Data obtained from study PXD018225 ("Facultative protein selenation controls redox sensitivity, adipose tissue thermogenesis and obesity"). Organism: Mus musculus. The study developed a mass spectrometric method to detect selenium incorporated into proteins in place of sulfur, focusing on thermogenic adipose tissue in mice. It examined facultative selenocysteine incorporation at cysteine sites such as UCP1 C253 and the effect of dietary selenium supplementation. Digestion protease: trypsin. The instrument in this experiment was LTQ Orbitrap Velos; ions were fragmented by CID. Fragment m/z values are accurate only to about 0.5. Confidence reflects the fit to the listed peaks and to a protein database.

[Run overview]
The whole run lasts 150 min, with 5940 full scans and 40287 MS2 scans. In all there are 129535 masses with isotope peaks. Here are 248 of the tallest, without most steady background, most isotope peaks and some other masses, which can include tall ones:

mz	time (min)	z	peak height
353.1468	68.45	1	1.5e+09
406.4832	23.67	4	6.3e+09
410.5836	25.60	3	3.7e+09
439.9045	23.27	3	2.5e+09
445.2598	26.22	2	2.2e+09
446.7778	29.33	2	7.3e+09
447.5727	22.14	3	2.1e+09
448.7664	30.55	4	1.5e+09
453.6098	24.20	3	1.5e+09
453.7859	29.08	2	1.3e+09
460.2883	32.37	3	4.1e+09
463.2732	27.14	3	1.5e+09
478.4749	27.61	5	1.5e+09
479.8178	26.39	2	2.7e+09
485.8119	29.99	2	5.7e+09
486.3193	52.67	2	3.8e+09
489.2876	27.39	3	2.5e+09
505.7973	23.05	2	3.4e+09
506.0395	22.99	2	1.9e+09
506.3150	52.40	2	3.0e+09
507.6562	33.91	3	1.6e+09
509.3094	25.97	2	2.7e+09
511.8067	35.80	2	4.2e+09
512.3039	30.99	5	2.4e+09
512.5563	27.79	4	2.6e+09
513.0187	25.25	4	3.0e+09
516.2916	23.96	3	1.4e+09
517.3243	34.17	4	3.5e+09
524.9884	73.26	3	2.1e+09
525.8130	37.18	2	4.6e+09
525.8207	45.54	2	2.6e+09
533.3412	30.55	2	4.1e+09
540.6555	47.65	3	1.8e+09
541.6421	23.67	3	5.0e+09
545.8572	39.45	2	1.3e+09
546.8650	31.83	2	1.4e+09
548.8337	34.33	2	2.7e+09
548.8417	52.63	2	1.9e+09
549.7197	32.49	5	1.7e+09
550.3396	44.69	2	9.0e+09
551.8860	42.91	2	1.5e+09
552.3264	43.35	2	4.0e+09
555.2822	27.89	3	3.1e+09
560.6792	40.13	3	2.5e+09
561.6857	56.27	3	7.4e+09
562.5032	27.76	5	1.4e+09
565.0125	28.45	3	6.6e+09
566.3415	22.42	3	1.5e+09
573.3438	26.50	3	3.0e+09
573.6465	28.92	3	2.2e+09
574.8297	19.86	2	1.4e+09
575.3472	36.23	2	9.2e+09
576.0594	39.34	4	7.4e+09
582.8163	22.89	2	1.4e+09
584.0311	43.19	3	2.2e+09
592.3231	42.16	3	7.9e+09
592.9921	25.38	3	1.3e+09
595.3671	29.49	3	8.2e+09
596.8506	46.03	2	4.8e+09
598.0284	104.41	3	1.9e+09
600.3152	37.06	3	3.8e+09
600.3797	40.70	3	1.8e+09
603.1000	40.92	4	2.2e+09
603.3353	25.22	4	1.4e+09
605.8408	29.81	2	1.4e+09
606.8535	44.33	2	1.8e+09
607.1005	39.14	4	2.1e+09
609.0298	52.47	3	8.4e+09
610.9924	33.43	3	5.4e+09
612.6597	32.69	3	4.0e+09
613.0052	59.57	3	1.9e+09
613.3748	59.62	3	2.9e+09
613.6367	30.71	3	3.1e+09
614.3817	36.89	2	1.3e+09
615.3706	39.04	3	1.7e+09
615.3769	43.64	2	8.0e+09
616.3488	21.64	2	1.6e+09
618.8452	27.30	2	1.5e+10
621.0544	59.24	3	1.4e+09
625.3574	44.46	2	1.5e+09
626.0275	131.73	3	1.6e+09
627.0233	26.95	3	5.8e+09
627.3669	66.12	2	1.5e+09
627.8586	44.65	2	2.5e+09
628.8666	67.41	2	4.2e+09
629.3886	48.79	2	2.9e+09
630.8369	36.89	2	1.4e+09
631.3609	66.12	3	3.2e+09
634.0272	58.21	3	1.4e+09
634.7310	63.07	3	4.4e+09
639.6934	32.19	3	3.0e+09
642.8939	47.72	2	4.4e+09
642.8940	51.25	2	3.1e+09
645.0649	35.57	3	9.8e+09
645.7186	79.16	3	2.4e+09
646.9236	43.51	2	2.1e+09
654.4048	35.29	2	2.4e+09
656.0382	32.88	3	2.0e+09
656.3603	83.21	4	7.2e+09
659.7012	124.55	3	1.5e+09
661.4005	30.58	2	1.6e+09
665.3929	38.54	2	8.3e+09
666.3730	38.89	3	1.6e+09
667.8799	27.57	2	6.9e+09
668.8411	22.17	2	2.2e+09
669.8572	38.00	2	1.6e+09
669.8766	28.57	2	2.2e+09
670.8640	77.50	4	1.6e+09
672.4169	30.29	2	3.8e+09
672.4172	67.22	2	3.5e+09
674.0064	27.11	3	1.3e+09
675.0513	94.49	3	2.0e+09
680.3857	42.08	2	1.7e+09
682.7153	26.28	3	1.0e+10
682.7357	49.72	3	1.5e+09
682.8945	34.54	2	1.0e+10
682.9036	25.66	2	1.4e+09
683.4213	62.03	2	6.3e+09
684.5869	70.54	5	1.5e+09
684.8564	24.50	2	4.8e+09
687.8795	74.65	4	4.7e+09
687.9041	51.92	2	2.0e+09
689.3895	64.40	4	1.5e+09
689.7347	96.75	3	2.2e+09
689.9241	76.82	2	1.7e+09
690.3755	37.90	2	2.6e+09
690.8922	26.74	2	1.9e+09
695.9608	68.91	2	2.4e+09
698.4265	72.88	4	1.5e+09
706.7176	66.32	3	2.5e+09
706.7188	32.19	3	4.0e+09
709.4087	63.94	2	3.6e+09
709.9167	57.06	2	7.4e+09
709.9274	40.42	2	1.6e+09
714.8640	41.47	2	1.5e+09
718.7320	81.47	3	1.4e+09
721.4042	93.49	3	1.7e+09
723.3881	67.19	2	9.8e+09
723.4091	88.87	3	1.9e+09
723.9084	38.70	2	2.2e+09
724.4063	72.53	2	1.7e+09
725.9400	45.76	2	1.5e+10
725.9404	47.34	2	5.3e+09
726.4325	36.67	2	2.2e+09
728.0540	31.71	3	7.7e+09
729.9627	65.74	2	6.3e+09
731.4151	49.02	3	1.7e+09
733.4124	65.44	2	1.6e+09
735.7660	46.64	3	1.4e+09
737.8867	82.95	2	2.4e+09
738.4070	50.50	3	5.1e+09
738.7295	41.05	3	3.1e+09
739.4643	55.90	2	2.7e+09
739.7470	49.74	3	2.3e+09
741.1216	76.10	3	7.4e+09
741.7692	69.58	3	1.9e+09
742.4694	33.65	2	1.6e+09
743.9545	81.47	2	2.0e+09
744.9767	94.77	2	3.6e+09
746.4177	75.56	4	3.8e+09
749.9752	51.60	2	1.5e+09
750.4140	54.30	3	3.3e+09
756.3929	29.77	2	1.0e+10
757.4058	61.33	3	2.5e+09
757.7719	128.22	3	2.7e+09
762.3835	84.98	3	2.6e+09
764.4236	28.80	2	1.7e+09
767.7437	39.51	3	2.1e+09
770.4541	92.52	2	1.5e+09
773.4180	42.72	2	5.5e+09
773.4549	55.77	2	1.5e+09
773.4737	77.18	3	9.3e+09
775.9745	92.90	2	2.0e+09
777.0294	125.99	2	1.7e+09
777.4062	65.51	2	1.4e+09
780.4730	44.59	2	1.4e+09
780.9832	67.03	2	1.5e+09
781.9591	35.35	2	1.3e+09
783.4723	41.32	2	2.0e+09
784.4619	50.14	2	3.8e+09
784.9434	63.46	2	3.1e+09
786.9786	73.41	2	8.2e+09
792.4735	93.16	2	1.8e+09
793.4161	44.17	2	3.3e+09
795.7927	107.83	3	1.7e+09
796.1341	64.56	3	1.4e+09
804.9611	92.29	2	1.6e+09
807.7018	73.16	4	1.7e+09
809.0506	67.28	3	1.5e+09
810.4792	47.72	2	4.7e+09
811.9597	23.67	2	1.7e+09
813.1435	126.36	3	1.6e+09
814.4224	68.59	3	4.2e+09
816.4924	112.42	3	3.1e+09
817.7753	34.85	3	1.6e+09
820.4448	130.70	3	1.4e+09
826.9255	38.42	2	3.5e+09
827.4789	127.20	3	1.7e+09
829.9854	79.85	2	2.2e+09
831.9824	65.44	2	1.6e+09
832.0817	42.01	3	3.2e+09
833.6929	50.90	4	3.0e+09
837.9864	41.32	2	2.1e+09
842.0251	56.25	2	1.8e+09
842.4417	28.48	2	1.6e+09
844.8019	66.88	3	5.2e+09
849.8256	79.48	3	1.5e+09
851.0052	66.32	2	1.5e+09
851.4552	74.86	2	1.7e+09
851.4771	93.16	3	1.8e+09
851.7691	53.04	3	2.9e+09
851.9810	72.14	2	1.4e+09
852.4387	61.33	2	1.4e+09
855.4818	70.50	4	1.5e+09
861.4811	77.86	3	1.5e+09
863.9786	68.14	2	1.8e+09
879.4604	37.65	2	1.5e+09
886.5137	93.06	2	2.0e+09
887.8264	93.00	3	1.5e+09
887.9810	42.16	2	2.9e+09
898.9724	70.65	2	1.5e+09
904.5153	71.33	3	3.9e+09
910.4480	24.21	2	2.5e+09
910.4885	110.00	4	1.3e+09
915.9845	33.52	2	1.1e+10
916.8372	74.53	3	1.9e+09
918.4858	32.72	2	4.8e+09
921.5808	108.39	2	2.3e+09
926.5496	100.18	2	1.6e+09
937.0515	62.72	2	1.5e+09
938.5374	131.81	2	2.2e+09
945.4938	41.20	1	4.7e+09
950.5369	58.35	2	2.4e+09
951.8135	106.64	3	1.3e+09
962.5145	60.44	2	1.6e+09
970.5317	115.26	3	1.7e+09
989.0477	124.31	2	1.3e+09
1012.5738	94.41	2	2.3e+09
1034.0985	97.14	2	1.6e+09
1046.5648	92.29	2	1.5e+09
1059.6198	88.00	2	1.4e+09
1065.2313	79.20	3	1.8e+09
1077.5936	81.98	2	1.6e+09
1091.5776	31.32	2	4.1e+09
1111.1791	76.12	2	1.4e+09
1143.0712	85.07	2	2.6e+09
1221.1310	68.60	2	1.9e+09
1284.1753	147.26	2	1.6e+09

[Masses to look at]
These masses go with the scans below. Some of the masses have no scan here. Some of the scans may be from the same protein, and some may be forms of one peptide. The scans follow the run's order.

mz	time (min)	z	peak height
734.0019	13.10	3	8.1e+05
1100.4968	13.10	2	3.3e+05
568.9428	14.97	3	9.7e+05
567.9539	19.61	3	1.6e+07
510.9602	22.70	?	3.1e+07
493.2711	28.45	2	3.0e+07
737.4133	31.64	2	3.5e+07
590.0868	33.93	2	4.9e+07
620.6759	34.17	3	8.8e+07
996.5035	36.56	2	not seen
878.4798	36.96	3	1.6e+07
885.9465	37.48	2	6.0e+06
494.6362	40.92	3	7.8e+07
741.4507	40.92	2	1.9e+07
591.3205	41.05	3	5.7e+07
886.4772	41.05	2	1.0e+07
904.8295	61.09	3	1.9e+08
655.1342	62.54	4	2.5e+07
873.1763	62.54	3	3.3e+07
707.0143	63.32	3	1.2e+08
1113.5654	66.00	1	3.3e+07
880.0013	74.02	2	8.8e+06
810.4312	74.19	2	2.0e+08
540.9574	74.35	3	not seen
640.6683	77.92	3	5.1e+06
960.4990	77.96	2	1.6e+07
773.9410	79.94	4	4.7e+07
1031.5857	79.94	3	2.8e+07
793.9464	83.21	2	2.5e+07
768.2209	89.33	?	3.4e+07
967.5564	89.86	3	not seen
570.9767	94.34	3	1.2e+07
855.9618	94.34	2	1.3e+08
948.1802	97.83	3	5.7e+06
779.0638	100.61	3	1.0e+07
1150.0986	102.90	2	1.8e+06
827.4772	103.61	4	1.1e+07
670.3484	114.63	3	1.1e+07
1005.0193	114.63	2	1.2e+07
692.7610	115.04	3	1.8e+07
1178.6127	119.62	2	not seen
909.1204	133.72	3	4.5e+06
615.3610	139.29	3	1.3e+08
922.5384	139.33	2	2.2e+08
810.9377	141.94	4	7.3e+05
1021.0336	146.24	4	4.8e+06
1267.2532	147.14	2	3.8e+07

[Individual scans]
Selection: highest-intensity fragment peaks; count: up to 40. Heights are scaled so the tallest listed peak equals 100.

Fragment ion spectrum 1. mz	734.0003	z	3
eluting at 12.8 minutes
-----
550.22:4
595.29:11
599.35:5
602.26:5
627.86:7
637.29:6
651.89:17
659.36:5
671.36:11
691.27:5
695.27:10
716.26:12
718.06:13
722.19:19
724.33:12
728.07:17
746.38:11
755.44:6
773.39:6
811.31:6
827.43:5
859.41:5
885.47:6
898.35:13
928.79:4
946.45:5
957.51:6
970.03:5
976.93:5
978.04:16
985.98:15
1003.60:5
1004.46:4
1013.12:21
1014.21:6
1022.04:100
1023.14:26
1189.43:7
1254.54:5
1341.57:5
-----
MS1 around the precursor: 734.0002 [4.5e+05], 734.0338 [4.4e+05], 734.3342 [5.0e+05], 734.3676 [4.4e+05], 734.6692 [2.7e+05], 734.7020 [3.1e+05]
Explained peaks:
550.22: y5
637.29: y6 +S
724.33: y7 +S
811.31: y8 +S
898.35: y9 +S
885.47: y18++
928.79: y19++ +S
602.26: b4
1189.43: b10
595.29: b10++
651.89: b11++ +I
695.27: b12++ +S
970.03: b18++
671.36: b5-H2O
773.39: b14-H2O++
728.07: parent-H2O+++
Leading candidate: [+229.1629]-NSGNSSC[+125.0477]GGAISSSSSNSSR [0.99]

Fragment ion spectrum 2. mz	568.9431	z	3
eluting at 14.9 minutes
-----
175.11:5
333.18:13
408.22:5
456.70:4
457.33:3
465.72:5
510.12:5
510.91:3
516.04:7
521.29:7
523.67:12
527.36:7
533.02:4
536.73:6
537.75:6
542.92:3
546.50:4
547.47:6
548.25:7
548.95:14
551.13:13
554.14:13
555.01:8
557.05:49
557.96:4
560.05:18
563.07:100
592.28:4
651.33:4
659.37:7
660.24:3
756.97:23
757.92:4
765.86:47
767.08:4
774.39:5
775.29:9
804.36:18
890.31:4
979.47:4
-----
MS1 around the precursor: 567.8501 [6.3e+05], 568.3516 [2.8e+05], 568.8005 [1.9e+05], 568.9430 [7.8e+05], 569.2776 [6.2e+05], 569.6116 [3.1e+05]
Explained peaks: none made
Leading candidate: none found

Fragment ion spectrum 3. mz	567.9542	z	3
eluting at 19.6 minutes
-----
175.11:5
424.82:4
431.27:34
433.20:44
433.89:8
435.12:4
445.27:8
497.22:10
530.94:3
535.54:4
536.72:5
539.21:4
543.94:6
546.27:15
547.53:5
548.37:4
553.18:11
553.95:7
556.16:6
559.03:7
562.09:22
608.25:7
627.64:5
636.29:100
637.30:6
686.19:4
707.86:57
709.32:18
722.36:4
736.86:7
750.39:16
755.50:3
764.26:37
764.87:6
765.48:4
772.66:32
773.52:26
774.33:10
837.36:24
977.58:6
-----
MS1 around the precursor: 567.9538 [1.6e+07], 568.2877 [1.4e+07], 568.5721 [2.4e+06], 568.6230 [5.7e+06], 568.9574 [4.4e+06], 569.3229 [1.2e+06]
Explained peaks:
175.11: y1 +R
431.27: y3 +E[+14.0157]I
546.27: y4 +D
709.32: y5 +Y
433.20: y6++ +R
445.27: b2 +[+229.1629]-TN
608.25: b3 +Y
722.36: b4 +N
837.36: b5 +D
497.22: b6++ +R
636.29: b8++ +YD
707.86: b9++ +E[+14.0157]
764.26: b10++ +I
755.50: b10-H2O++
562.09: parent-H2O+++
Leading candidate: [+229.1629]-TNYNDRYDE[+14.0157]IR [0.90]

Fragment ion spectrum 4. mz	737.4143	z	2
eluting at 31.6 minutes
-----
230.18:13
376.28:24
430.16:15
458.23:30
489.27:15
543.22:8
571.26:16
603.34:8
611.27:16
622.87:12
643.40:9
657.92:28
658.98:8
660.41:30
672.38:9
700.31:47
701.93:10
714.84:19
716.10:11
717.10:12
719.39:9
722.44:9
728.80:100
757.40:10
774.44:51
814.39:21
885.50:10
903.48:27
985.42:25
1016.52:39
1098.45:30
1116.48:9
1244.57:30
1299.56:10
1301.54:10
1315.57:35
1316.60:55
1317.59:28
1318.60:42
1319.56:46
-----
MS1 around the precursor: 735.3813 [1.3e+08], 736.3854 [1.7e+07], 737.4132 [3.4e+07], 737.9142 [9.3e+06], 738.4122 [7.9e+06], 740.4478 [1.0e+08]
Explained peaks:
376.28: y1 +K[+229.1629]
489.27: y2 +L
603.34: y3 +N
660.41: y4 +G
774.44: y5 +N
903.48: y6 +E
1016.52: y7 +L
458.23: b1 +[+229.1629]-C[+125.0477]
571.26: b2 +L
700.31: b3 +E
814.39: b4 +N
985.42: b6 +GN
1098.45: b7 +L
643.40: y4-NH3
757.40: y5-NH3
885.50: y6-H2O
430.16: a1
543.22: a2
672.38: a3
728.80: parent-H2O++
Leading candidate: [+229.1629]-C[+125.0477]LENGNLK[+229.1629] [0.99]

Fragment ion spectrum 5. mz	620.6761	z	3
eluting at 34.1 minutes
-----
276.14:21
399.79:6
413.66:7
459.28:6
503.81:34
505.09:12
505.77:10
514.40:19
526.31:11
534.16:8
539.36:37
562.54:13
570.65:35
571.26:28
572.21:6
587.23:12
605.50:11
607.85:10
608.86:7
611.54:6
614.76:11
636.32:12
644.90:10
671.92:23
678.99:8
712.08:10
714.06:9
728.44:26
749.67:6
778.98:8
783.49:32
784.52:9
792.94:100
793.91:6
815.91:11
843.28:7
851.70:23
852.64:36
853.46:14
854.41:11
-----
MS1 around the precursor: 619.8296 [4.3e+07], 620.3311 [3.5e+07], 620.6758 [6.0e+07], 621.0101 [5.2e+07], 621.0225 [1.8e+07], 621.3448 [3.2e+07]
Explained peaks: none made
Leading candidate: unknown

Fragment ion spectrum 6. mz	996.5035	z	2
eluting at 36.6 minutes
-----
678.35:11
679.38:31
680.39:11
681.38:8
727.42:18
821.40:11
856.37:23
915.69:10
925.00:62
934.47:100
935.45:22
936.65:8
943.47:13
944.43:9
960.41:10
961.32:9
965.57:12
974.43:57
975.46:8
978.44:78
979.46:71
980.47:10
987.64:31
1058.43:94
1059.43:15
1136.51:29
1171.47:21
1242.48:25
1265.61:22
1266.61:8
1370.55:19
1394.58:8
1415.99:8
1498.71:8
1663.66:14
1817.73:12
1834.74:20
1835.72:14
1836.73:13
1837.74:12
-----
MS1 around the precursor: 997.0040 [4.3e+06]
Explained peaks:
821.40: y7
934.47: y8 +L
1136.51: y10 +SD
1265.61: y11 +E
1394.58: y12 +E
1663.66: y15 +D[-18.0106]AT
727.42: b5
856.37: b6 +E
943.47: b7 +S
1058.43: b8 +D
1171.47: b9 +L
1242.48: b10 +A
1370.55: b11 +Q
1498.71: b12 +Q
1817.73: b15 +YGV
987.64: parent-H2O++
935.45: y8 M+1
944.43: b7 M+1
1059.43: b8 M+1
1266.61: y11 M+1
Leading candidate: [+229.1629]-VD[-18.0106]ATEESDLAQQYGVR [0.50]; or [+229.1629]-VDAT[-18.0106]EESDLAQQYGVR [0.35]; or [+229.1629]-VDATE[-18.0106]ESDLAQQYGVR [0.05]
Same sequence; the site is what is uncertain.

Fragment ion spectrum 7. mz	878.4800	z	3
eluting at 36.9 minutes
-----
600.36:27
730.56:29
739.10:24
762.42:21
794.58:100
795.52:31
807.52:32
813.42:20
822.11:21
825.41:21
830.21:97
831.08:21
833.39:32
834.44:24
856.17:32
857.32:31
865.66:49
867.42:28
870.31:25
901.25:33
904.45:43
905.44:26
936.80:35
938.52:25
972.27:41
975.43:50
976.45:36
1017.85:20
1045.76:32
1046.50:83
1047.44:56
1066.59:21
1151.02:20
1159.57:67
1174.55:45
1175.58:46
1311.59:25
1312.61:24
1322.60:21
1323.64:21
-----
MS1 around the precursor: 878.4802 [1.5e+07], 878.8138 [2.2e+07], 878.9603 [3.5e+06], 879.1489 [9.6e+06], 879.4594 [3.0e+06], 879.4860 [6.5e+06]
Explained peaks:
762.42: y6
833.39: y7 +A
904.45: y8 +A
975.43: y9 +A
1046.50: y10 +A
1174.55: y11 +Q
1311.59: y12 +H
1017.85: y18++
1159.57: y21++ +PVS
600.36: b4
825.41: b6 +PQ
938.52: b7 +L
1066.59: b8 +Q
1322.60: b10 +QQ
730.56: b11++ +H
794.58: b12++ +Q
830.21: b13++ +A
865.66: b14++ +A
901.25: b15++ +A
936.80: b16++ +A
972.27: b17++ +A
1045.76: b18++ +F
905.44: y8 M+1
976.45: y9 M+1
1047.44: y10 M+1
1312.61: y12 M+1
1323.64: b10 M+1
Leading candidate: [+229.1629]-SPVSPQLQQQHQAAAAAFLQQR [0.99]

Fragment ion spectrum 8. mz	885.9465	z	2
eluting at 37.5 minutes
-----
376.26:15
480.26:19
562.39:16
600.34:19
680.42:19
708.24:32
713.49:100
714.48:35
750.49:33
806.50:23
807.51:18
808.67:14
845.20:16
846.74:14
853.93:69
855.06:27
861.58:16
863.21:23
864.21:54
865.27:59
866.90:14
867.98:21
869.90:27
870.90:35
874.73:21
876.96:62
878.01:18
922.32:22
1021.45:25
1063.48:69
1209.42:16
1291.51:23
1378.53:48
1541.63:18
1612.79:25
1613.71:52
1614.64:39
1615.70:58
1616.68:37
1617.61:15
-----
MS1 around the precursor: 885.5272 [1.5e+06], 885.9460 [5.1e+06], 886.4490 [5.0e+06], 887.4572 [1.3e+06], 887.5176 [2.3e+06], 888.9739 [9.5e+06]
Explained peaks:
376.26: y1 +K[+229.1629]
562.39: y2 +W
750.49: y4 +ST
1063.48: y7 +PSE
1291.51: y8 +C[+125.0477]
1378.53: y9 +S
480.26: b2 +[+229.1629]-YS
708.24: b3 +C[+125.0477]
1021.45: b6 +PSE
1209.42: b8 +ST
876.96: parent-H2O++
Leading candidate: [+229.1629]-YSC[+125.0477]PSESTWK[+229.1629] [0.99]

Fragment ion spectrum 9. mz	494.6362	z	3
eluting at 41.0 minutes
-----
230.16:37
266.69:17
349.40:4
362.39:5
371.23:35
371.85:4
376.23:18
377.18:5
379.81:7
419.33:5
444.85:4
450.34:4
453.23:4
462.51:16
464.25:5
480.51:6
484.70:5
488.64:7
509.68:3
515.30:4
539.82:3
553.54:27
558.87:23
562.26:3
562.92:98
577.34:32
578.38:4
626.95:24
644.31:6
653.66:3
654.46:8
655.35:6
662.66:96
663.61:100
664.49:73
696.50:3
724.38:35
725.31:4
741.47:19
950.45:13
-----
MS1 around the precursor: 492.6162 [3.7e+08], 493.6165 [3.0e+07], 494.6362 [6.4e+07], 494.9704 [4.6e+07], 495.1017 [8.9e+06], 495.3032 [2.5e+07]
Explained peaks:
376.23: y1 +K[+229.1629]
266.69: y2++ +R
379.81: y4++ +PE
453.23: y5++ +F
509.68: y6++ +L
553.54: y7++ +S
464.25: b2 +[+229.1629]-FS
577.34: b3 +L
724.38: b4 +F
950.45: b6 +PE
515.30: y2-NH3
644.31: y3-NH3
741.47: y4-NH3
578.38: b3 M+1
725.31: b4 M+1
Leading candidate: [+229.1629]-FSLFPERK[+229.1629] [0.99]

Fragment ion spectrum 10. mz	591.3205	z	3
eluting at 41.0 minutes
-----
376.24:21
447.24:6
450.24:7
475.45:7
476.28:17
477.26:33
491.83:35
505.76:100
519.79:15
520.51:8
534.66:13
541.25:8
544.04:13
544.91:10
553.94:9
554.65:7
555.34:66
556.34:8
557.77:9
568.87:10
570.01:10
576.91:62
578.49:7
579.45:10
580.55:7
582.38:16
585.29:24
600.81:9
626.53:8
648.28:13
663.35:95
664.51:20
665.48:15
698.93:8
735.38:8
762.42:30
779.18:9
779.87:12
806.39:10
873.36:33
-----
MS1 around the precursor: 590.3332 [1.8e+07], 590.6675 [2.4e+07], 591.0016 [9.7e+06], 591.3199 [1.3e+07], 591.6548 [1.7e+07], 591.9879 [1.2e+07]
Explained peaks:
376.24: y1 +K[+229.1629]
477.26: y2 +T
663.35: y3 +W
762.42: y4 +V
450.24: y5++ +H
873.36: b5
505.76: b6++ +H
555.34: b7++ +V
648.28: b8++ +W
698.93: b9++ +T
585.29: parent-H2O+++
664.51: y3 M+1
Leading candidate: [+229.1629]-MC[+125.0477]VNAHVWTK[+229.1629] [0.99]

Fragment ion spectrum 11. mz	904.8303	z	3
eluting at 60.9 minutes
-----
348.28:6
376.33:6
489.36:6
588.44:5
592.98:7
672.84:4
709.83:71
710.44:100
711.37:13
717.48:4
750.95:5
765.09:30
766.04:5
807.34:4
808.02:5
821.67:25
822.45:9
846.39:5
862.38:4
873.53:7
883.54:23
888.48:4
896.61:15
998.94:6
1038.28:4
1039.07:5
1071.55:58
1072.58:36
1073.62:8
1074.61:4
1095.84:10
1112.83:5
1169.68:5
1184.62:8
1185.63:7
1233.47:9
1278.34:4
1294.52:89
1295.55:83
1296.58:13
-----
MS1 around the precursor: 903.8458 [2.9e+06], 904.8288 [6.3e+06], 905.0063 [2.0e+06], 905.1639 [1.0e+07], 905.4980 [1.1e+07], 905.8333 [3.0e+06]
Explained peaks:
376.33: y1 +K[+229.1629]
489.36: y2 +L
588.44: y3 +V
717.48: y4 +E
846.39: y5 +E
1071.55: y7 +PQ
1184.62: y8 +L
592.98: y8++
709.83: y10++ +PH
1294.52: b10
765.09: b12++ +PH
821.67: b13++ +L
1112.83: b18++
1072.58: y7 M+1
1185.63: y8 M+1
1295.55: b10 M+1
Leading candidate: [+229.1629]-QGQIIN[-17.0265]PSEDPHLPQEEVLK[+229.1629] [0.20]; or [+229.1629]-Q[-17.0265]GQIINPSEDPHLPQEEVLK[+229.1629] [0.05]; or [+229.1629]-QGQ[-17.0265]IINPSEDPHLPQEEVLK[+229.1629] [0.05]
Same sequence; the site is what is uncertain.

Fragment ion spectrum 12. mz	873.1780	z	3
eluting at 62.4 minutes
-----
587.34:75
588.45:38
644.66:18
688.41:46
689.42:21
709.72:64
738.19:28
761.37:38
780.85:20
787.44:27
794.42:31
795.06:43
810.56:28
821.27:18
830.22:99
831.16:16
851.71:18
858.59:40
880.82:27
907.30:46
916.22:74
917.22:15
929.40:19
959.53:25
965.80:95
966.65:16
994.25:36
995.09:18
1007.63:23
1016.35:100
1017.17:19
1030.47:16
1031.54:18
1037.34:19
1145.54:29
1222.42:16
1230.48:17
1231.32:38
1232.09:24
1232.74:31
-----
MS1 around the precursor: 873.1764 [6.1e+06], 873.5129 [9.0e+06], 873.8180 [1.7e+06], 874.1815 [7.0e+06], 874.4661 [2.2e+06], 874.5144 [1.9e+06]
Explained peaks:
587.34: y3 +PNK[+229.1629]
688.41: y4 +T
787.44: y5 +V
858.59: y6 +A
959.53: y7 +T
1030.47: y8 +A
929.40: y14++
1037.34: y16++ +SE
1145.54: y18++ +SE
761.37: b5
709.72: b9++
738.19: b10++ +G
794.42: b11++ +L
830.22: b12++ +A
880.82: b13++ +T
916.22: b14++ +A
965.80: b15++ +V
1016.35: b16++ +T
588.45: y3 M+1
689.42: y4 M+1
Leading candidate: [+229.1629]-VSESEGK[+229.1629]LEGLATAVTPNK[+229.1629] [0.99]

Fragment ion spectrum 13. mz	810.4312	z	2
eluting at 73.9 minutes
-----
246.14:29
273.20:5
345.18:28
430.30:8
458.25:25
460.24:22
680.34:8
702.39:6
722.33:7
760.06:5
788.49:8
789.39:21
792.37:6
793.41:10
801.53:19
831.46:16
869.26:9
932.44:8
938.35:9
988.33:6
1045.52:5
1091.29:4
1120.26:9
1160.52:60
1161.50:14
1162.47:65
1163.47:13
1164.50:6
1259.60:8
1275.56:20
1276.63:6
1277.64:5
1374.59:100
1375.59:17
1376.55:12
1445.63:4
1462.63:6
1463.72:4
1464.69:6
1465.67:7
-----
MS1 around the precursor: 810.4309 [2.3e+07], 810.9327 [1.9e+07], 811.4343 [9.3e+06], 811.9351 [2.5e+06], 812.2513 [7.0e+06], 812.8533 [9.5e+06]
Explained peaks:
246.14: y2 +AR
460.24: y4 +VD
789.39: y7 +TLD
1162.47: y10 +PFE
1275.56: y11 +L
345.18: b1 +[+229.1629]-D
458.25: b2 +L
702.39: b4 +PF
831.46: b5 +E
932.44: b6 +T
1045.52: b7 +L
1160.52: b8 +D
1259.60: b9 +V
1374.59: b10 +D
1445.63: b11 +A
430.30: a2
801.53: parent-H2O++
1161.50: b8 M+1
1163.47: y10 M+1
1276.63: y11 M+1
1375.59: b10 M+1
Leading candidate: [+229.1629]-DLPFETLDVDAR [0.99]

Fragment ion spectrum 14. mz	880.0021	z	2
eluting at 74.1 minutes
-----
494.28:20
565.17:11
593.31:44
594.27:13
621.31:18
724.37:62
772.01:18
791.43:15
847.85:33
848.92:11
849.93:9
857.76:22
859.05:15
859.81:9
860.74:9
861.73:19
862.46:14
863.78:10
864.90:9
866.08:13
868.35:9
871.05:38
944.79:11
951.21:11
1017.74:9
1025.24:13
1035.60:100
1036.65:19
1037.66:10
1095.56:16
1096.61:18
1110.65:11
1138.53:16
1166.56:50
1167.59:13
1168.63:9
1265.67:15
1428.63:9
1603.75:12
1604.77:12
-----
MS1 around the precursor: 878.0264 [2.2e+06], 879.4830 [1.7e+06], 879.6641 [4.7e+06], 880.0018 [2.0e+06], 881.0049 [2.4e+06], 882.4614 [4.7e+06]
Explained peaks:
621.31: y4
791.43: y6 +GL
1035.60: y8 +PF
1166.56: y9 +M
1265.67: y10 +V
1428.63: y11 +Y
494.28: b2 +[+229.1629]-TY
593.31: b3 +V
724.37: b4 +M
1138.53: b8
565.17: a3
871.05: parent-H2O++
594.27: b3 M+1
1036.65: y8 M+1
1167.59: y9 M+1
Leading candidate: [+229.1629]-TYVMPFGLGTSK[+229.1629] [0.99]

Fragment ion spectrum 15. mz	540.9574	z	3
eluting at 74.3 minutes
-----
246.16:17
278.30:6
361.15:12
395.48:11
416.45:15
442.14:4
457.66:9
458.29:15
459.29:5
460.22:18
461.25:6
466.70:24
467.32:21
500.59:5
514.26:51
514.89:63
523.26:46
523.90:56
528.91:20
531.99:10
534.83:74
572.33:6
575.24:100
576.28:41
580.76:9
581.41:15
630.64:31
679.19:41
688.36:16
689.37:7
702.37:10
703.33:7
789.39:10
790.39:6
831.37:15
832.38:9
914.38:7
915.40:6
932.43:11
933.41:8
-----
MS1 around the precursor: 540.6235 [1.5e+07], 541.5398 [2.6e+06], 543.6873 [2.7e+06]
Explained peaks:
246.16: y2 +AR
361.15: y3 +D
460.22: y4 +V
575.24: y5 +D
688.36: y6 +L
789.39: y7 +T
395.48: y7++
458.29: b2 +[+229.1629]-DL
278.30: b3++ +P
702.37: b4 +F
831.37: b5 +E
932.43: b6 +T
466.70: b6++
523.26: b7++ +L
580.76: b8++ +D
630.64: b9++ +V
442.14: y4-H2O
914.38: b6-H2O
457.66: b6-H2O++
514.26: b7-H2O++
534.83: parent-H2O+++
459.29: b2 M+1
461.25: y4 M+1
576.28: y5 M+1
689.37: y6 M+1
790.39: y7 M+1
832.38: b5 M+1
933.41: b6 M+1
Leading candidate: [+229.1629]-DLPFETLDVDAR picked at isotope +1 [0.99]

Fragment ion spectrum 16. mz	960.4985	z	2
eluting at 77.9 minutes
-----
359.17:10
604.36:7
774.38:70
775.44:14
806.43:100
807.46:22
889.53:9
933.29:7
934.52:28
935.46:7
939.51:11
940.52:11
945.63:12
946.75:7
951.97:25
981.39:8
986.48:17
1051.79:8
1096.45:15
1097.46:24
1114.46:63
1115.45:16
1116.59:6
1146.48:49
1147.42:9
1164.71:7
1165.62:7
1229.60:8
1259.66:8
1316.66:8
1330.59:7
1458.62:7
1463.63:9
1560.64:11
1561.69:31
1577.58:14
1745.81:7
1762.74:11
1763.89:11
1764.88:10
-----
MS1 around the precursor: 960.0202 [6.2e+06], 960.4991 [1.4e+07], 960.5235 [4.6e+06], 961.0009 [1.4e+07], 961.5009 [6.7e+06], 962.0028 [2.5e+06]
Explained peaks:
774.38: y6
889.53: y7 +D
986.48: y8 +P
1114.46: y9 +Q
1229.60: y10 +D
1316.66: y11 +S
1463.63: y12 +F
1577.58: y13 +N
604.36: b3 +[+229.1629]-LNF
806.43: b5 +SD
934.52: b6 +Q
1146.48: b8 +PD
1259.66: b9 +L
1330.59: b10 +A
1458.62: b11 +Q
1745.81: b13 +WT
1096.45: y9-H2O
1097.46: y9-NH3
1560.64: y13-NH3
775.44: y6 M+1
807.46: b5 M+1
935.46: b6 M+1
1115.45: y9 M+1
1147.42: b8 M+1
Leading candidate: [+229.1629]-LNFSDQPDLAQWTR [0.99]

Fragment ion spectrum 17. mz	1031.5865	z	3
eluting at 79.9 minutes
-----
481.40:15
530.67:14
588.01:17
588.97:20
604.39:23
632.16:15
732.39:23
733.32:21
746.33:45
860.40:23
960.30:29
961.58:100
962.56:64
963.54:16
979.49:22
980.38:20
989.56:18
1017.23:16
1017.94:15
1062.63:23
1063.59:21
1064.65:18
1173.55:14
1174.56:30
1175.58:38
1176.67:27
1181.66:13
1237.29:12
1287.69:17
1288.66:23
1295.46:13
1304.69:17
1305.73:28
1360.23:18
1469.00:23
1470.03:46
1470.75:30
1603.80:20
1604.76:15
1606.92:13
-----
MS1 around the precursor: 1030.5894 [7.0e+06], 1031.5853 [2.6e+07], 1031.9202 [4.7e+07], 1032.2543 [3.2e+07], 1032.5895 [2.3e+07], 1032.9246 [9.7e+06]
Explained peaks:
961.58: y4
481.40: y4++
1062.63: y5 +T
1175.58: y6 +L
1304.69: y7 +E
746.33: y9++ +SV
960.30: y13++
1017.94: y14++ +D
1181.66: y17++ +QQA
604.39: b3 +[+229.1629]-QFV
732.39: b4 +Q
860.40: b5 +Q
1174.56: b8 +QAD
1287.69: b9 +L
962.56: y4 M+1
1176.67: y6 M+1
Leading candidate: [+229.1629]-QFVQQQADLSIDSVELTPMK[+229.1629]K[+229.1629] [0.99]

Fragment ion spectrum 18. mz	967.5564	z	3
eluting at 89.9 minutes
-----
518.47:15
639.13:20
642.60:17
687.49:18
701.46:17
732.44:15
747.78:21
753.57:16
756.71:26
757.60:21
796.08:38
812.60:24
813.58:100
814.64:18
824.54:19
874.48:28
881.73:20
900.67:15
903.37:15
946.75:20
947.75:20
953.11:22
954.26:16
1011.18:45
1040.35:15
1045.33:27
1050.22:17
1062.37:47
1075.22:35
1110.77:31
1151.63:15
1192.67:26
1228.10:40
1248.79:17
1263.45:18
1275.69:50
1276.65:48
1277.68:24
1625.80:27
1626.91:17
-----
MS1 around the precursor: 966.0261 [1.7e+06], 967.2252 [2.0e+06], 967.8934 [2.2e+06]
Explained peaks:
518.47: y3 +AAK[+229.1629]
1275.69: y11
1625.80: b13
813.58: b13++
1011.18: b17++
1075.22: b19++ +GA
1110.77: b20++ +A
1228.10: b22++ +YA
1263.45: b23++ +A
1276.65: y11 M+1
1626.91: b13 M+1
Leading candidate: [+229.1629]-HFVTISSPLATQ[+0.9840]IPQAVGAAYAAK[+229.1629] [0.25]; or [+229.1629]-HFVTISSPLATQIPQ[+0.9840]AVGAAYAAK[+229.1629] [0.05]
Same sequence; the site is what is uncertain.

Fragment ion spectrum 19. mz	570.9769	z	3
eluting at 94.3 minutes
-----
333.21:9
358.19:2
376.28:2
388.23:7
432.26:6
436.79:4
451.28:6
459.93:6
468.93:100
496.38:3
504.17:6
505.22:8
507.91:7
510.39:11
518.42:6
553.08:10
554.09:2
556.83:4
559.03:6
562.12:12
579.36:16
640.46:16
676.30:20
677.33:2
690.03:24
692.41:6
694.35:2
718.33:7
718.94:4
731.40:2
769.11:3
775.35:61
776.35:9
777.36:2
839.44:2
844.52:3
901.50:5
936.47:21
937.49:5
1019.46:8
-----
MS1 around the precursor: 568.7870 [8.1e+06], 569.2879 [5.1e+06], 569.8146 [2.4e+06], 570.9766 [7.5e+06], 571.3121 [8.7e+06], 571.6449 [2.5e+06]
Explained peaks:
333.21: y3 +GTR
432.26: y4 +V
579.36: y5 +F
692.41: y6 +I
839.44: y7 +F
936.47: y8 +P
468.93: y8++
518.42: y9++ +V
676.30: b4
775.35: b5 +V
436.79: b6++ +P
1019.46: b7 +F
510.39: b7++
640.46: b9++ +IF
690.03: b10++ +V
718.33: b11++ +G
769.11: b12++ +T
677.33: b4 M+1
776.35: b5 M+1
937.49: y8 M+1
Leading candidate: [+229.1629]-EEGMVPFIFVGTR [0.99]

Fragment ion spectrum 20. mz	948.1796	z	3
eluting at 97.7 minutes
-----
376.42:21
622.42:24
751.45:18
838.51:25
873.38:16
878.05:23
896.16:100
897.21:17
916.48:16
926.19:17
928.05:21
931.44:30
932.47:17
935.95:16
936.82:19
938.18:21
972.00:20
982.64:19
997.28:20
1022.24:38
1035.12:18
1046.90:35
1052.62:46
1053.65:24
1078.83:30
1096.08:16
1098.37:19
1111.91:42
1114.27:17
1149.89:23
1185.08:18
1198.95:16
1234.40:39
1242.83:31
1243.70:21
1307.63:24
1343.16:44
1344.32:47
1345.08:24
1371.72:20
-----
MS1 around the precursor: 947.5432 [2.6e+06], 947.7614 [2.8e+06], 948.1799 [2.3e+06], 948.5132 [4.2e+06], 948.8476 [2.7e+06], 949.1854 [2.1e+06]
Explained peaks:
376.42: y1 +K[+229.1629]
622.42: y3 +FV
751.45: y4 +E
1052.62: y7 +AMV
936.82: y12++
1022.24: y14++ +GN
1078.83: y15++ +L
1114.27: y16++ +A
1149.89: y17++ +A
1242.83: y18++ +W
838.51: b11++
896.16: b12++ +D
931.44: b13++ +A
997.28: b14++ +M
1046.90: b15++ +V
1185.08: b17++ +EF
1234.40: b18++ +V
1053.65: y7 M+1
Leading candidate: [+229.1629]-EWAALGNMSK[+229.1629]EDAMVEFVK[+229.1629] [0.99]

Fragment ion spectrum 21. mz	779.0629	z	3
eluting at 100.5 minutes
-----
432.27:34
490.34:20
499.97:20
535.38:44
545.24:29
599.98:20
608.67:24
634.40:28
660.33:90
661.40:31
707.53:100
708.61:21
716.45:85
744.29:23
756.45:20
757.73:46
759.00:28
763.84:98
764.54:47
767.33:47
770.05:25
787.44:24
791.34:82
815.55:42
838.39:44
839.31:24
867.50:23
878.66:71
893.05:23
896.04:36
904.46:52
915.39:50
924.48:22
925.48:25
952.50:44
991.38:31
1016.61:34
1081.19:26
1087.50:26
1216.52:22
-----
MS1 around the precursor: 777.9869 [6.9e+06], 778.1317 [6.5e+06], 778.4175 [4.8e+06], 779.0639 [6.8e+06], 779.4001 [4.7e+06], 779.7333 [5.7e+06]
Explained peaks:
432.27: y3 +QER
545.24: y4 +L
660.33: y5 +D
791.34: y6 +M
904.46: y7 +L
991.38: y8 +S
787.44: b5
915.39: b6 +Q
1087.50: b8 +TA
1216.52: b9 +E
608.67: b9++
716.45: b11++ +QS
838.39: b13++ +LM
896.04: b14++ +D
952.50: b15++ +L
1081.19: b17++ +QE
599.98: b9-H2O++
707.53: b11-H2O++
763.84: b12-H2O++
1016.61: b16++ or b7
661.40: y5 M+1
Leading candidate: [+229.1629]-DLESLQTAEQSLMDLQER [0.99]

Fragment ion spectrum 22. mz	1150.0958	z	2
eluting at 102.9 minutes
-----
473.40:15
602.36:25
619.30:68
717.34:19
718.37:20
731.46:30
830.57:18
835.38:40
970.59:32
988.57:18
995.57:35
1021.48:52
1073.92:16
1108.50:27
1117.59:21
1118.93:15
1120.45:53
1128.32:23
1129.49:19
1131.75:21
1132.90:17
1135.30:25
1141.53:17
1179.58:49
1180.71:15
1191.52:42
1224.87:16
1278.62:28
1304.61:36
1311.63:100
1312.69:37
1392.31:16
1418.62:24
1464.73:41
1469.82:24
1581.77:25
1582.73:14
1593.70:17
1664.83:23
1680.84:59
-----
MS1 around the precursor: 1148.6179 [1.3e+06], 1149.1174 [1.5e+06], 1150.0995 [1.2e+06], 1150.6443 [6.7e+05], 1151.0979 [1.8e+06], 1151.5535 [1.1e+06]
Explained peaks:
619.30: y5
718.37: y6 +V
995.57: y8 +NY
1108.50: y9 +L
1179.58: y10 +A
1278.62: y11 +V
1464.73: y12 +W
1593.70: y13 +E
1664.83: y14 +A
835.38: b5
1021.48: b6 +W
1120.45: b7 +V
1191.52: b8 +A
1304.61: b9 +L
1418.62: b10 +N
1581.77: b11 +Y
1680.84: b12 +V
602.36: y5-NH3
1180.71: y10 M+1
1582.73: b11 M+1
Leading candidate: [+229.1629]-YNQAEWVALNYVPFAER [0.99]

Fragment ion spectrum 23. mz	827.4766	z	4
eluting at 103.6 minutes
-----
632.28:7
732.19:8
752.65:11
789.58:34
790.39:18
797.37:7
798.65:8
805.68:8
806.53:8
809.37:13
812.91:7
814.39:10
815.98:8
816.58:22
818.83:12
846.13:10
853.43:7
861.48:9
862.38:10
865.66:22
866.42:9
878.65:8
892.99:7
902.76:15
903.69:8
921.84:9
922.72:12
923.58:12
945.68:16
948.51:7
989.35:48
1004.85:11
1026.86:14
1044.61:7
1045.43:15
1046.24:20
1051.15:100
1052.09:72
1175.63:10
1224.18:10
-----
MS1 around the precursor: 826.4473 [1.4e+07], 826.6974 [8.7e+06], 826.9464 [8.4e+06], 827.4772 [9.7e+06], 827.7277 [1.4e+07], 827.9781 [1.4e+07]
Explained peaks:
752.65: y11++
809.37: y12++ +I
865.66: y13++ +I
1175.63: y16++ +FK[+229.1629]D
1224.18: y17++ +P
921.84: y20+++ +STQ
989.35: y22+++ +MA
632.28: b4
861.48: b6 +TQ
732.19: b9++ +PFK[+229.1629]
789.58: b10++ +D
846.13: b11++ +I
902.76: b12++ +I
Leading candidate: [+229.1629]-LMASTQPFK[+229.1629]DIINNTSLAELEK[+229.1629]R [0.99]

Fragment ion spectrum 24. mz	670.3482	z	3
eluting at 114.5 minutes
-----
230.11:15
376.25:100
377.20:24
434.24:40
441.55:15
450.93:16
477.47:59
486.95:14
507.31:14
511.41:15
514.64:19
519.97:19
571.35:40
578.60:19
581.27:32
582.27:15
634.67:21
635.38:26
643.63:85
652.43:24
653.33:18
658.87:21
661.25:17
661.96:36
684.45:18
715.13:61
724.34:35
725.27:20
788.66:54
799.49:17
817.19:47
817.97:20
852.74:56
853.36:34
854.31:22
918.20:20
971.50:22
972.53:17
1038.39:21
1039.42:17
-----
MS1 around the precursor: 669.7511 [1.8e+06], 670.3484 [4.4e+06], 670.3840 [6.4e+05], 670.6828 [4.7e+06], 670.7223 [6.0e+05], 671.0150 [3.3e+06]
Explained peaks:
377.20: y3 +AMR
434.24: y4 +G
581.27: y5 +F
724.34: y6 +E[+14.0157]
853.36: y7 +E
1038.39: y9 +GQ
519.97: y9++
571.35: b3 +[+229.1629]-LDI
684.45: b4 +L
799.49: b5 +D
450.93: b6++ +T
971.50: b7 +A
514.64: b8++ +G
643.63: b10++ +QE
715.13: b11++ +E[+14.0157]
788.66: b12++ +F
817.19: b13++ +G
852.74: b14++ +A
918.20: b15++ +M
582.27: y5 M+1
725.27: y6 M+1
854.31: y7 M+1
972.53: b7 M+1
1039.42: y9 M+1
Leading candidate: [+229.1629]-LDILDTAGQEE[+14.0157]FGAMR [0.90]

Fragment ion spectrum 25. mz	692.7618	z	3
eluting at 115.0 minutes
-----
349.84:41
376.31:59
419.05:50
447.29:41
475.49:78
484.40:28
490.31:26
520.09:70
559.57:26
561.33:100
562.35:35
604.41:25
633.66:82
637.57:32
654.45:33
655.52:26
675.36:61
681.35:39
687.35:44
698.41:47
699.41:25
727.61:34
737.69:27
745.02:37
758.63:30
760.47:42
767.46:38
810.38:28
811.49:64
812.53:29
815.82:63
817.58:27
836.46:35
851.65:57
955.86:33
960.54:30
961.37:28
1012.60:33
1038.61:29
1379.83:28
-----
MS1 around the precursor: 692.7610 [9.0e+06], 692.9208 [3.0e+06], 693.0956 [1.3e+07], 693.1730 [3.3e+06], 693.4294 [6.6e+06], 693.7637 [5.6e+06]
Explained peaks:
376.31: y1 +K[+229.1629]
447.29: y2 +A
561.33: y3 +N
698.41: y4 +H
349.84: y4++
811.49: y5 +L
654.45: b4
767.46: b5 +I
484.40: b7++ +SL
633.66: b10++ +ANI
758.63: b12++ +LH
815.82: b13++ +N
836.46: b6-H2O
520.09: y7++ or b8++
1038.61: y7 or b8
562.35: y3 M+1
699.41: y4 M+1
812.53: y5 M+1
Leading candidate: [+229.1629]-DVPLISLANILHNAK[+229.1629] [0.99]

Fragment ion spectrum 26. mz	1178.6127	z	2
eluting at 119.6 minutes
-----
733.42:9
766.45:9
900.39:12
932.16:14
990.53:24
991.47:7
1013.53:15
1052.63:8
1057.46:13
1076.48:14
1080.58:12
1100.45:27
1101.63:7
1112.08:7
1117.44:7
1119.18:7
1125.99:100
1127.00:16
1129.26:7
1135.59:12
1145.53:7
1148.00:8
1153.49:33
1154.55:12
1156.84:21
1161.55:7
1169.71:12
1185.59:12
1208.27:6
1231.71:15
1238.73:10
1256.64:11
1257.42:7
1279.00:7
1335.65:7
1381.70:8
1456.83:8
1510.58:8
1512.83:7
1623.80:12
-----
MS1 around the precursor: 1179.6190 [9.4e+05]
Explained peaks:
733.42: y8
1185.59: y12
1256.64: y13 +A
1456.83: y15 +LS
900.39: b7
1013.53: b8 +L
1100.45: b9 +S
1381.70: b12 +APL
1623.80: b14 +EL
1238.73: y13-H2O
1153.49: b10-H2O
1169.71: parent-H2O++
1101.63: b9 M+1
Leading candidate: [+229.1629]-GPSENGELSAPLELGSLVN[+0.9840]GVS [0.85]

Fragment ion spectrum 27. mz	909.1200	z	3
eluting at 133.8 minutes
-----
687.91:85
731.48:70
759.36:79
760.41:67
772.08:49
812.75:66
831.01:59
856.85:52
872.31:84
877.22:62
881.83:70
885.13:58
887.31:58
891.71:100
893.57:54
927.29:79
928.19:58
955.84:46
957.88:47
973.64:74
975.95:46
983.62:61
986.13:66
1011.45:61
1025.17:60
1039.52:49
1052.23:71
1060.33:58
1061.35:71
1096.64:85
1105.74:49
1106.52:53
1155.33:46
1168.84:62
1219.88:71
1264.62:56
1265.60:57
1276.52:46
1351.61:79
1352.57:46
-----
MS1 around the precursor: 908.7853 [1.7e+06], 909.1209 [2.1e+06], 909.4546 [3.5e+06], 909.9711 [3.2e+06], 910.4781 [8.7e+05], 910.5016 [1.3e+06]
Explained peaks:
872.31: y8
1276.52: y11 +M[+15.9949]AW
1155.33: y21++
1264.62: b9
1351.61: b10 +S
927.29: b14++
759.36: y7 or b4
983.62: y18++ or b15++
1352.57: b10 M+1
Leading candidate: [+229.1629]-WDNNYGDGISPM[+15.9949]AWIGSVDILR picked at isotope +1 [0.35]

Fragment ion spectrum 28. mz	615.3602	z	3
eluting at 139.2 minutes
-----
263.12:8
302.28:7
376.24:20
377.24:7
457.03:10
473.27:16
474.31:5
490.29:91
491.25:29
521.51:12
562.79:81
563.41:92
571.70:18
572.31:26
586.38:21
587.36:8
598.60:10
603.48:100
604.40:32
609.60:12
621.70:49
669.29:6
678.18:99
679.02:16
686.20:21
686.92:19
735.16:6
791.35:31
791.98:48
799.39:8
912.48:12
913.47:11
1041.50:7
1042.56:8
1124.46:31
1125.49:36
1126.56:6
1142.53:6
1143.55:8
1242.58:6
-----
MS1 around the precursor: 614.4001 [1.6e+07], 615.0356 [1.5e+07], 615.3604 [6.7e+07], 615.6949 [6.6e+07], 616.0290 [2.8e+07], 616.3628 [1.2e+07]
Explained peaks:
376.24: y1 +K[+229.1629]
490.29: y2 +N
603.48: y3 +L
302.28: y3++
799.39: b4
912.48: b5 +L
457.03: b5++
1041.50: b6 +E
521.51: b6++
1142.53: b7 +T
571.70: b7++
621.70: b8++ +V
678.18: b9++ +L
735.16: b10++ +N
473.27: y2-NH3
586.38: y3-NH3
562.79: b7-H2O++
609.60: parent-H2O+++
377.24: y1 M+1
474.31: y2-NH3 M+1
491.25: y2 M+1
587.36: y3-NH3 M+1
604.40: y3 M+1
Leading candidate: [+229.1629]-LVEC[+125.0477]LETVLNK[+229.1629] [0.99]

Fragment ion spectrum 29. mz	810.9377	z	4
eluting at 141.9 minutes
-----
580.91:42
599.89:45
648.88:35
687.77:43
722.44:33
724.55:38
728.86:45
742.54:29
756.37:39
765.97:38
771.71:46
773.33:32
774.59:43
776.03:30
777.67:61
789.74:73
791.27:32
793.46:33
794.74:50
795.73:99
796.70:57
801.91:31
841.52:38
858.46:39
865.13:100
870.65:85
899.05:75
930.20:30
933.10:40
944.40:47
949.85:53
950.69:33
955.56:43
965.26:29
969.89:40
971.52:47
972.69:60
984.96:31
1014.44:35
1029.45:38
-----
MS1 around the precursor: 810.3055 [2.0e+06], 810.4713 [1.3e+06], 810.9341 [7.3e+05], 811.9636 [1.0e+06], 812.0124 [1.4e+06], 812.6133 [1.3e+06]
Explained peaks:
793.46: y12++
870.65: y14++ +PG
899.05: y15++ +G
972.69: y16++ +F
858.46: b6
955.56: b7 +P
Leading candidate: [+229.1629]-LLPASFPC[+125.0477]IFGPGEDQPLSPEASRK[+229.1629] picked at isotope +1 [0.85]

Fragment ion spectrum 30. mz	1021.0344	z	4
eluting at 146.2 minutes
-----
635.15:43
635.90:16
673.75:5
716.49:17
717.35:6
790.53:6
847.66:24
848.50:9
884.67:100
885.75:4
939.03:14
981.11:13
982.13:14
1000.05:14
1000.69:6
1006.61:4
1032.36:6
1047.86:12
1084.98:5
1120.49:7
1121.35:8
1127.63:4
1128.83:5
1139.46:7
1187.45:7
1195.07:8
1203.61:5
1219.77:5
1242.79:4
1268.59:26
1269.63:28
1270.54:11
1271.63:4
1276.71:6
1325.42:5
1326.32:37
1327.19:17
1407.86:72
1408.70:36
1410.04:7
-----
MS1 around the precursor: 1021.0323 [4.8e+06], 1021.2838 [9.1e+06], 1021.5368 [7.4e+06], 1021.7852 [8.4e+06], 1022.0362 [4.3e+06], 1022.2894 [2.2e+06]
Explained peaks:
790.53: y5
1268.59: y10
635.15: y10++
716.49: y11++ +Y
1195.07: y19++
847.66: b13++
981.11: b16++ +PGI
1000.69: y7-NH3
Leading candidate: [+229.1629]-GFFNALHSELGQYPGITFC[+125.0477]NVYPGPVQSDIVK[+229.1629] [0.60]

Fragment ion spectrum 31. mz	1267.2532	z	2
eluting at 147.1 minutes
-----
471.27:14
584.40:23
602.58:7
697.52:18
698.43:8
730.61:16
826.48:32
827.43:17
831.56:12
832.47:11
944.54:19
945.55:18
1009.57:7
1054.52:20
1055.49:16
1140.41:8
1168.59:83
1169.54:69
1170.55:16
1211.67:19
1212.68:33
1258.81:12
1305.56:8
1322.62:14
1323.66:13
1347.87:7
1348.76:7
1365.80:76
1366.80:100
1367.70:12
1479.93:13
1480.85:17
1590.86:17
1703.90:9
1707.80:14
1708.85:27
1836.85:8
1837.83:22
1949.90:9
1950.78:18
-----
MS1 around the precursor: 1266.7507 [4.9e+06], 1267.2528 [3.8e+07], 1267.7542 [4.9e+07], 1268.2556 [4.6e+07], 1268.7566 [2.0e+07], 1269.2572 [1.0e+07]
Explained peaks:
602.58: y3 +LLK[+229.1629]
730.61: y5 +GA
831.56: y6 +T
944.54: y7 +L
1211.67: y10 +PGI
1365.80: y12 +PG
1479.93: y13 +N
1707.80: y14 +C[+125.0477]
1836.85: y15 +E
1949.90: y16 +L
471.27: b2 +[+229.1629]-QI
697.52: b4 +IL
826.48: b5 +E
1054.52: b6 +C[+125.0477]
1168.59: b7 +N
1322.62: b9 +PG
1347.87: y12-H2O
1348.76: y12-NH3
1305.56: b9-NH3
584.40: b3 or y3-H2O
698.43: b4 M+1
827.43: b5 M+1
1055.49: b6 M+1
1169.54: b7 M+1
1323.66: b9 M+1
Leading candidate: [+229.1629]-QIILEC[+125.0477]NPGPGILTGALLK[+229.1629] [0.99]

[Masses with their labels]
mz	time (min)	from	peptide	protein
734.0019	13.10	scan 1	[+229.1629]-NSGNSSC[+125.0477]GGAISSSSSNSSR	Osbpl11
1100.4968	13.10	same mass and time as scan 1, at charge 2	[+229.1629]-NSGNSSC[+125.0477]GGAISSSSSNSSR	Osbpl11
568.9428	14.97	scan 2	unlabelled	-
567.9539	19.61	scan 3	[+229.1629]-TNYNDRYDE[+14.0157]IR	Rpl7a
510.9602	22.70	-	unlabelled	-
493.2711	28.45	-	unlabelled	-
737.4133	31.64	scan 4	[+229.1629]-C[+125.0477]LENGNLK[+229.1629]	Dhrs7
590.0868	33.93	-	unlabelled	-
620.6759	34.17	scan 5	unlabelled	-
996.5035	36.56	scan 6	[+229.1629]-VD[-18.0106]ATEESDLAQQYGVR (site uncertain)	P4hb
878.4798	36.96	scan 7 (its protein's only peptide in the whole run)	[+229.1629]-SPVSPQLQQQHQAAAAAFLQQR	Cpeb2 (rests on one peptide)
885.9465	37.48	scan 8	[+229.1629]-YSC[+125.0477]PSESTWK[+229.1629]	Mon2
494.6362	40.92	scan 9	[+229.1629]-FSLFPERK[+229.1629]	Itga6
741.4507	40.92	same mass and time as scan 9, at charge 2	[+229.1629]-FSLFPERK[+229.1629]	Itga6
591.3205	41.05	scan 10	[+229.1629]-MC[+125.0477]VNAHVWTK[+229.1629]	Osbpl11
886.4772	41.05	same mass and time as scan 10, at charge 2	[+229.1629]-MC[+125.0477]VNAHVWTK[+229.1629]	Osbpl11
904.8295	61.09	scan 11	[+229.1629]-QGQIIN[-17.0265]PSEDPHLPQEEVLK[+229.1629] (only a guess)	Bckdha, if the peptide is right
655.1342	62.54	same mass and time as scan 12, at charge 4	[+229.1629]-VSESEGK[+229.1629]LEGLATAVTPNK[+229.1629]	Osbpl11
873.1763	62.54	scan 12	[+229.1629]-VSESEGK[+229.1629]LEGLATAVTPNK[+229.1629]	Osbpl11
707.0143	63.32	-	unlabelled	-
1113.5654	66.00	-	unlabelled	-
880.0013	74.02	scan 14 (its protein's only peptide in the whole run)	[+229.1629]-TYVMPFGLGTSK[+229.1629]	Cyp7b1 (rests on one peptide)
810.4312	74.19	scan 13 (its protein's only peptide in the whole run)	[+229.1629]-DLPFETLDVDAR	Mrpl39 (rests on one peptide)
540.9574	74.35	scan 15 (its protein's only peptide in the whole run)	[+229.1629]-DLPFETLDVDAR picked at isotope +1	Mrpl39 (rests on one peptide)
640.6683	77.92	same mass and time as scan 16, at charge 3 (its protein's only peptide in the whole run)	[+229.1629]-LNFSDQPDLAQWTR	Ubr2 (rests on one peptide)
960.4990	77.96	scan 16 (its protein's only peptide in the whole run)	[+229.1629]-LNFSDQPDLAQWTR	Ubr2 (rests on one peptide)
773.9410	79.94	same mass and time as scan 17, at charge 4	[+229.1629]-QFVQQQADLSIDSVELTPMK[+229.1629]K[+229.1629]	Hycc2
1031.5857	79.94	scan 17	[+229.1629]-QFVQQQADLSIDSVELTPMK[+229.1629]K[+229.1629]	Hycc2
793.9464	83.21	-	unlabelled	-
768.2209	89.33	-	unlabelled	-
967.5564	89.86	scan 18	[+229.1629]-HFVTISSPLATQ[+0.9840]IPQAVGAAYAAK[+229.1629] (only a guess)	Bckdha, if the peptide is right
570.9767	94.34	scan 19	[+229.1629]-EEGMVPFIFVGTR	Fxr2
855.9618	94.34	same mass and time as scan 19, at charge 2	[+229.1629]-EEGMVPFIFVGTR	Fxr2
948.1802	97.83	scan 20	[+229.1629]-EWAALGNMSK[+229.1629]EDAMVEFVK[+229.1629]	Acbd3
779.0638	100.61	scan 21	[+229.1629]-DLESLQTAEQSLMDLQER	Stim2
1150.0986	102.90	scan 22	[+229.1629]-YNQAEWVALNYVPFAER	a variant or close relative of Mon2
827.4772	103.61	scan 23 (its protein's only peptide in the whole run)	[+229.1629]-LMASTQPFK[+229.1629]DIINNTSLAELEK[+229.1629]R	Parn (rests on one peptide)
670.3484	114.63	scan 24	[+229.1629]-LDILDTAGQEE[+14.0157]FGAMR	Rras2 (or a close relative)
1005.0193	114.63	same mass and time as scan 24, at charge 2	[+229.1629]-LDILDTAGQEE[+14.0157]FGAMR	Rras2 (or a close relative)
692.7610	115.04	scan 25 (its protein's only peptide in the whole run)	[+229.1629]-DVPLISLANILHNAK[+229.1629]	Ttc17 (rests on one peptide)
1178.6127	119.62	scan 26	[+229.1629]-GPSENGELSAPLELGSLVN[+0.9840]GVS	Fxr2
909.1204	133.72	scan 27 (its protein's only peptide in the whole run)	[+229.1629]-WDNNYGDGISPM[+15.9949]AWIGSVDILR picked at isotope +1 (only a guess)	Tgm2, if the peptide is right (rests on one peptide)
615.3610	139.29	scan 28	[+229.1629]-LVEC[+125.0477]LETVLNK[+229.1629]	Ap2a1
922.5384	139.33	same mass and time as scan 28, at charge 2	[+229.1629]-LVEC[+125.0477]LETVLNK[+229.1629]	Ap2a1
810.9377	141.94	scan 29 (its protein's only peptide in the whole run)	[+229.1629]-LLPASFPC[+125.0477]IFGPGEDQPLSPEASRK[+229.1629] picked at isotope +1	Oplah (rests on one peptide)
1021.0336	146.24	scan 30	[+229.1629]-GFFNALHSELGQYPGITFC[+125.0477]NVYPGPVQSDIVK[+229.1629] (uncertain)	Dhrs7, if the peptide is right
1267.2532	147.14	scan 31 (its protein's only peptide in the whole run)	[+229.1629]-QIILEC[+125.0477]NPGPGILTGALLK[+229.1629]	Tfb2m (rests on one peptide)

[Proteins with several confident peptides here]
- Scans 1, 10 and 12: 3 peptides of Oxysterol-binding protein-related protein 11 (Osbpl11, Q8CI95). These scans cover residues 12-50 and 532-541 of its 751 residues.
- Scans 8 and 22: 2 peptides of Protein MON2 homolog (Mon2, Q80TL7) or of its close relatives.
- Scans 19 and 26: 2 peptides of FMR1 autosomal homolog 2 (Fxr2, A0A991EKZ2). These scans cover residues 414-426 and 728-749 of its 749 residues.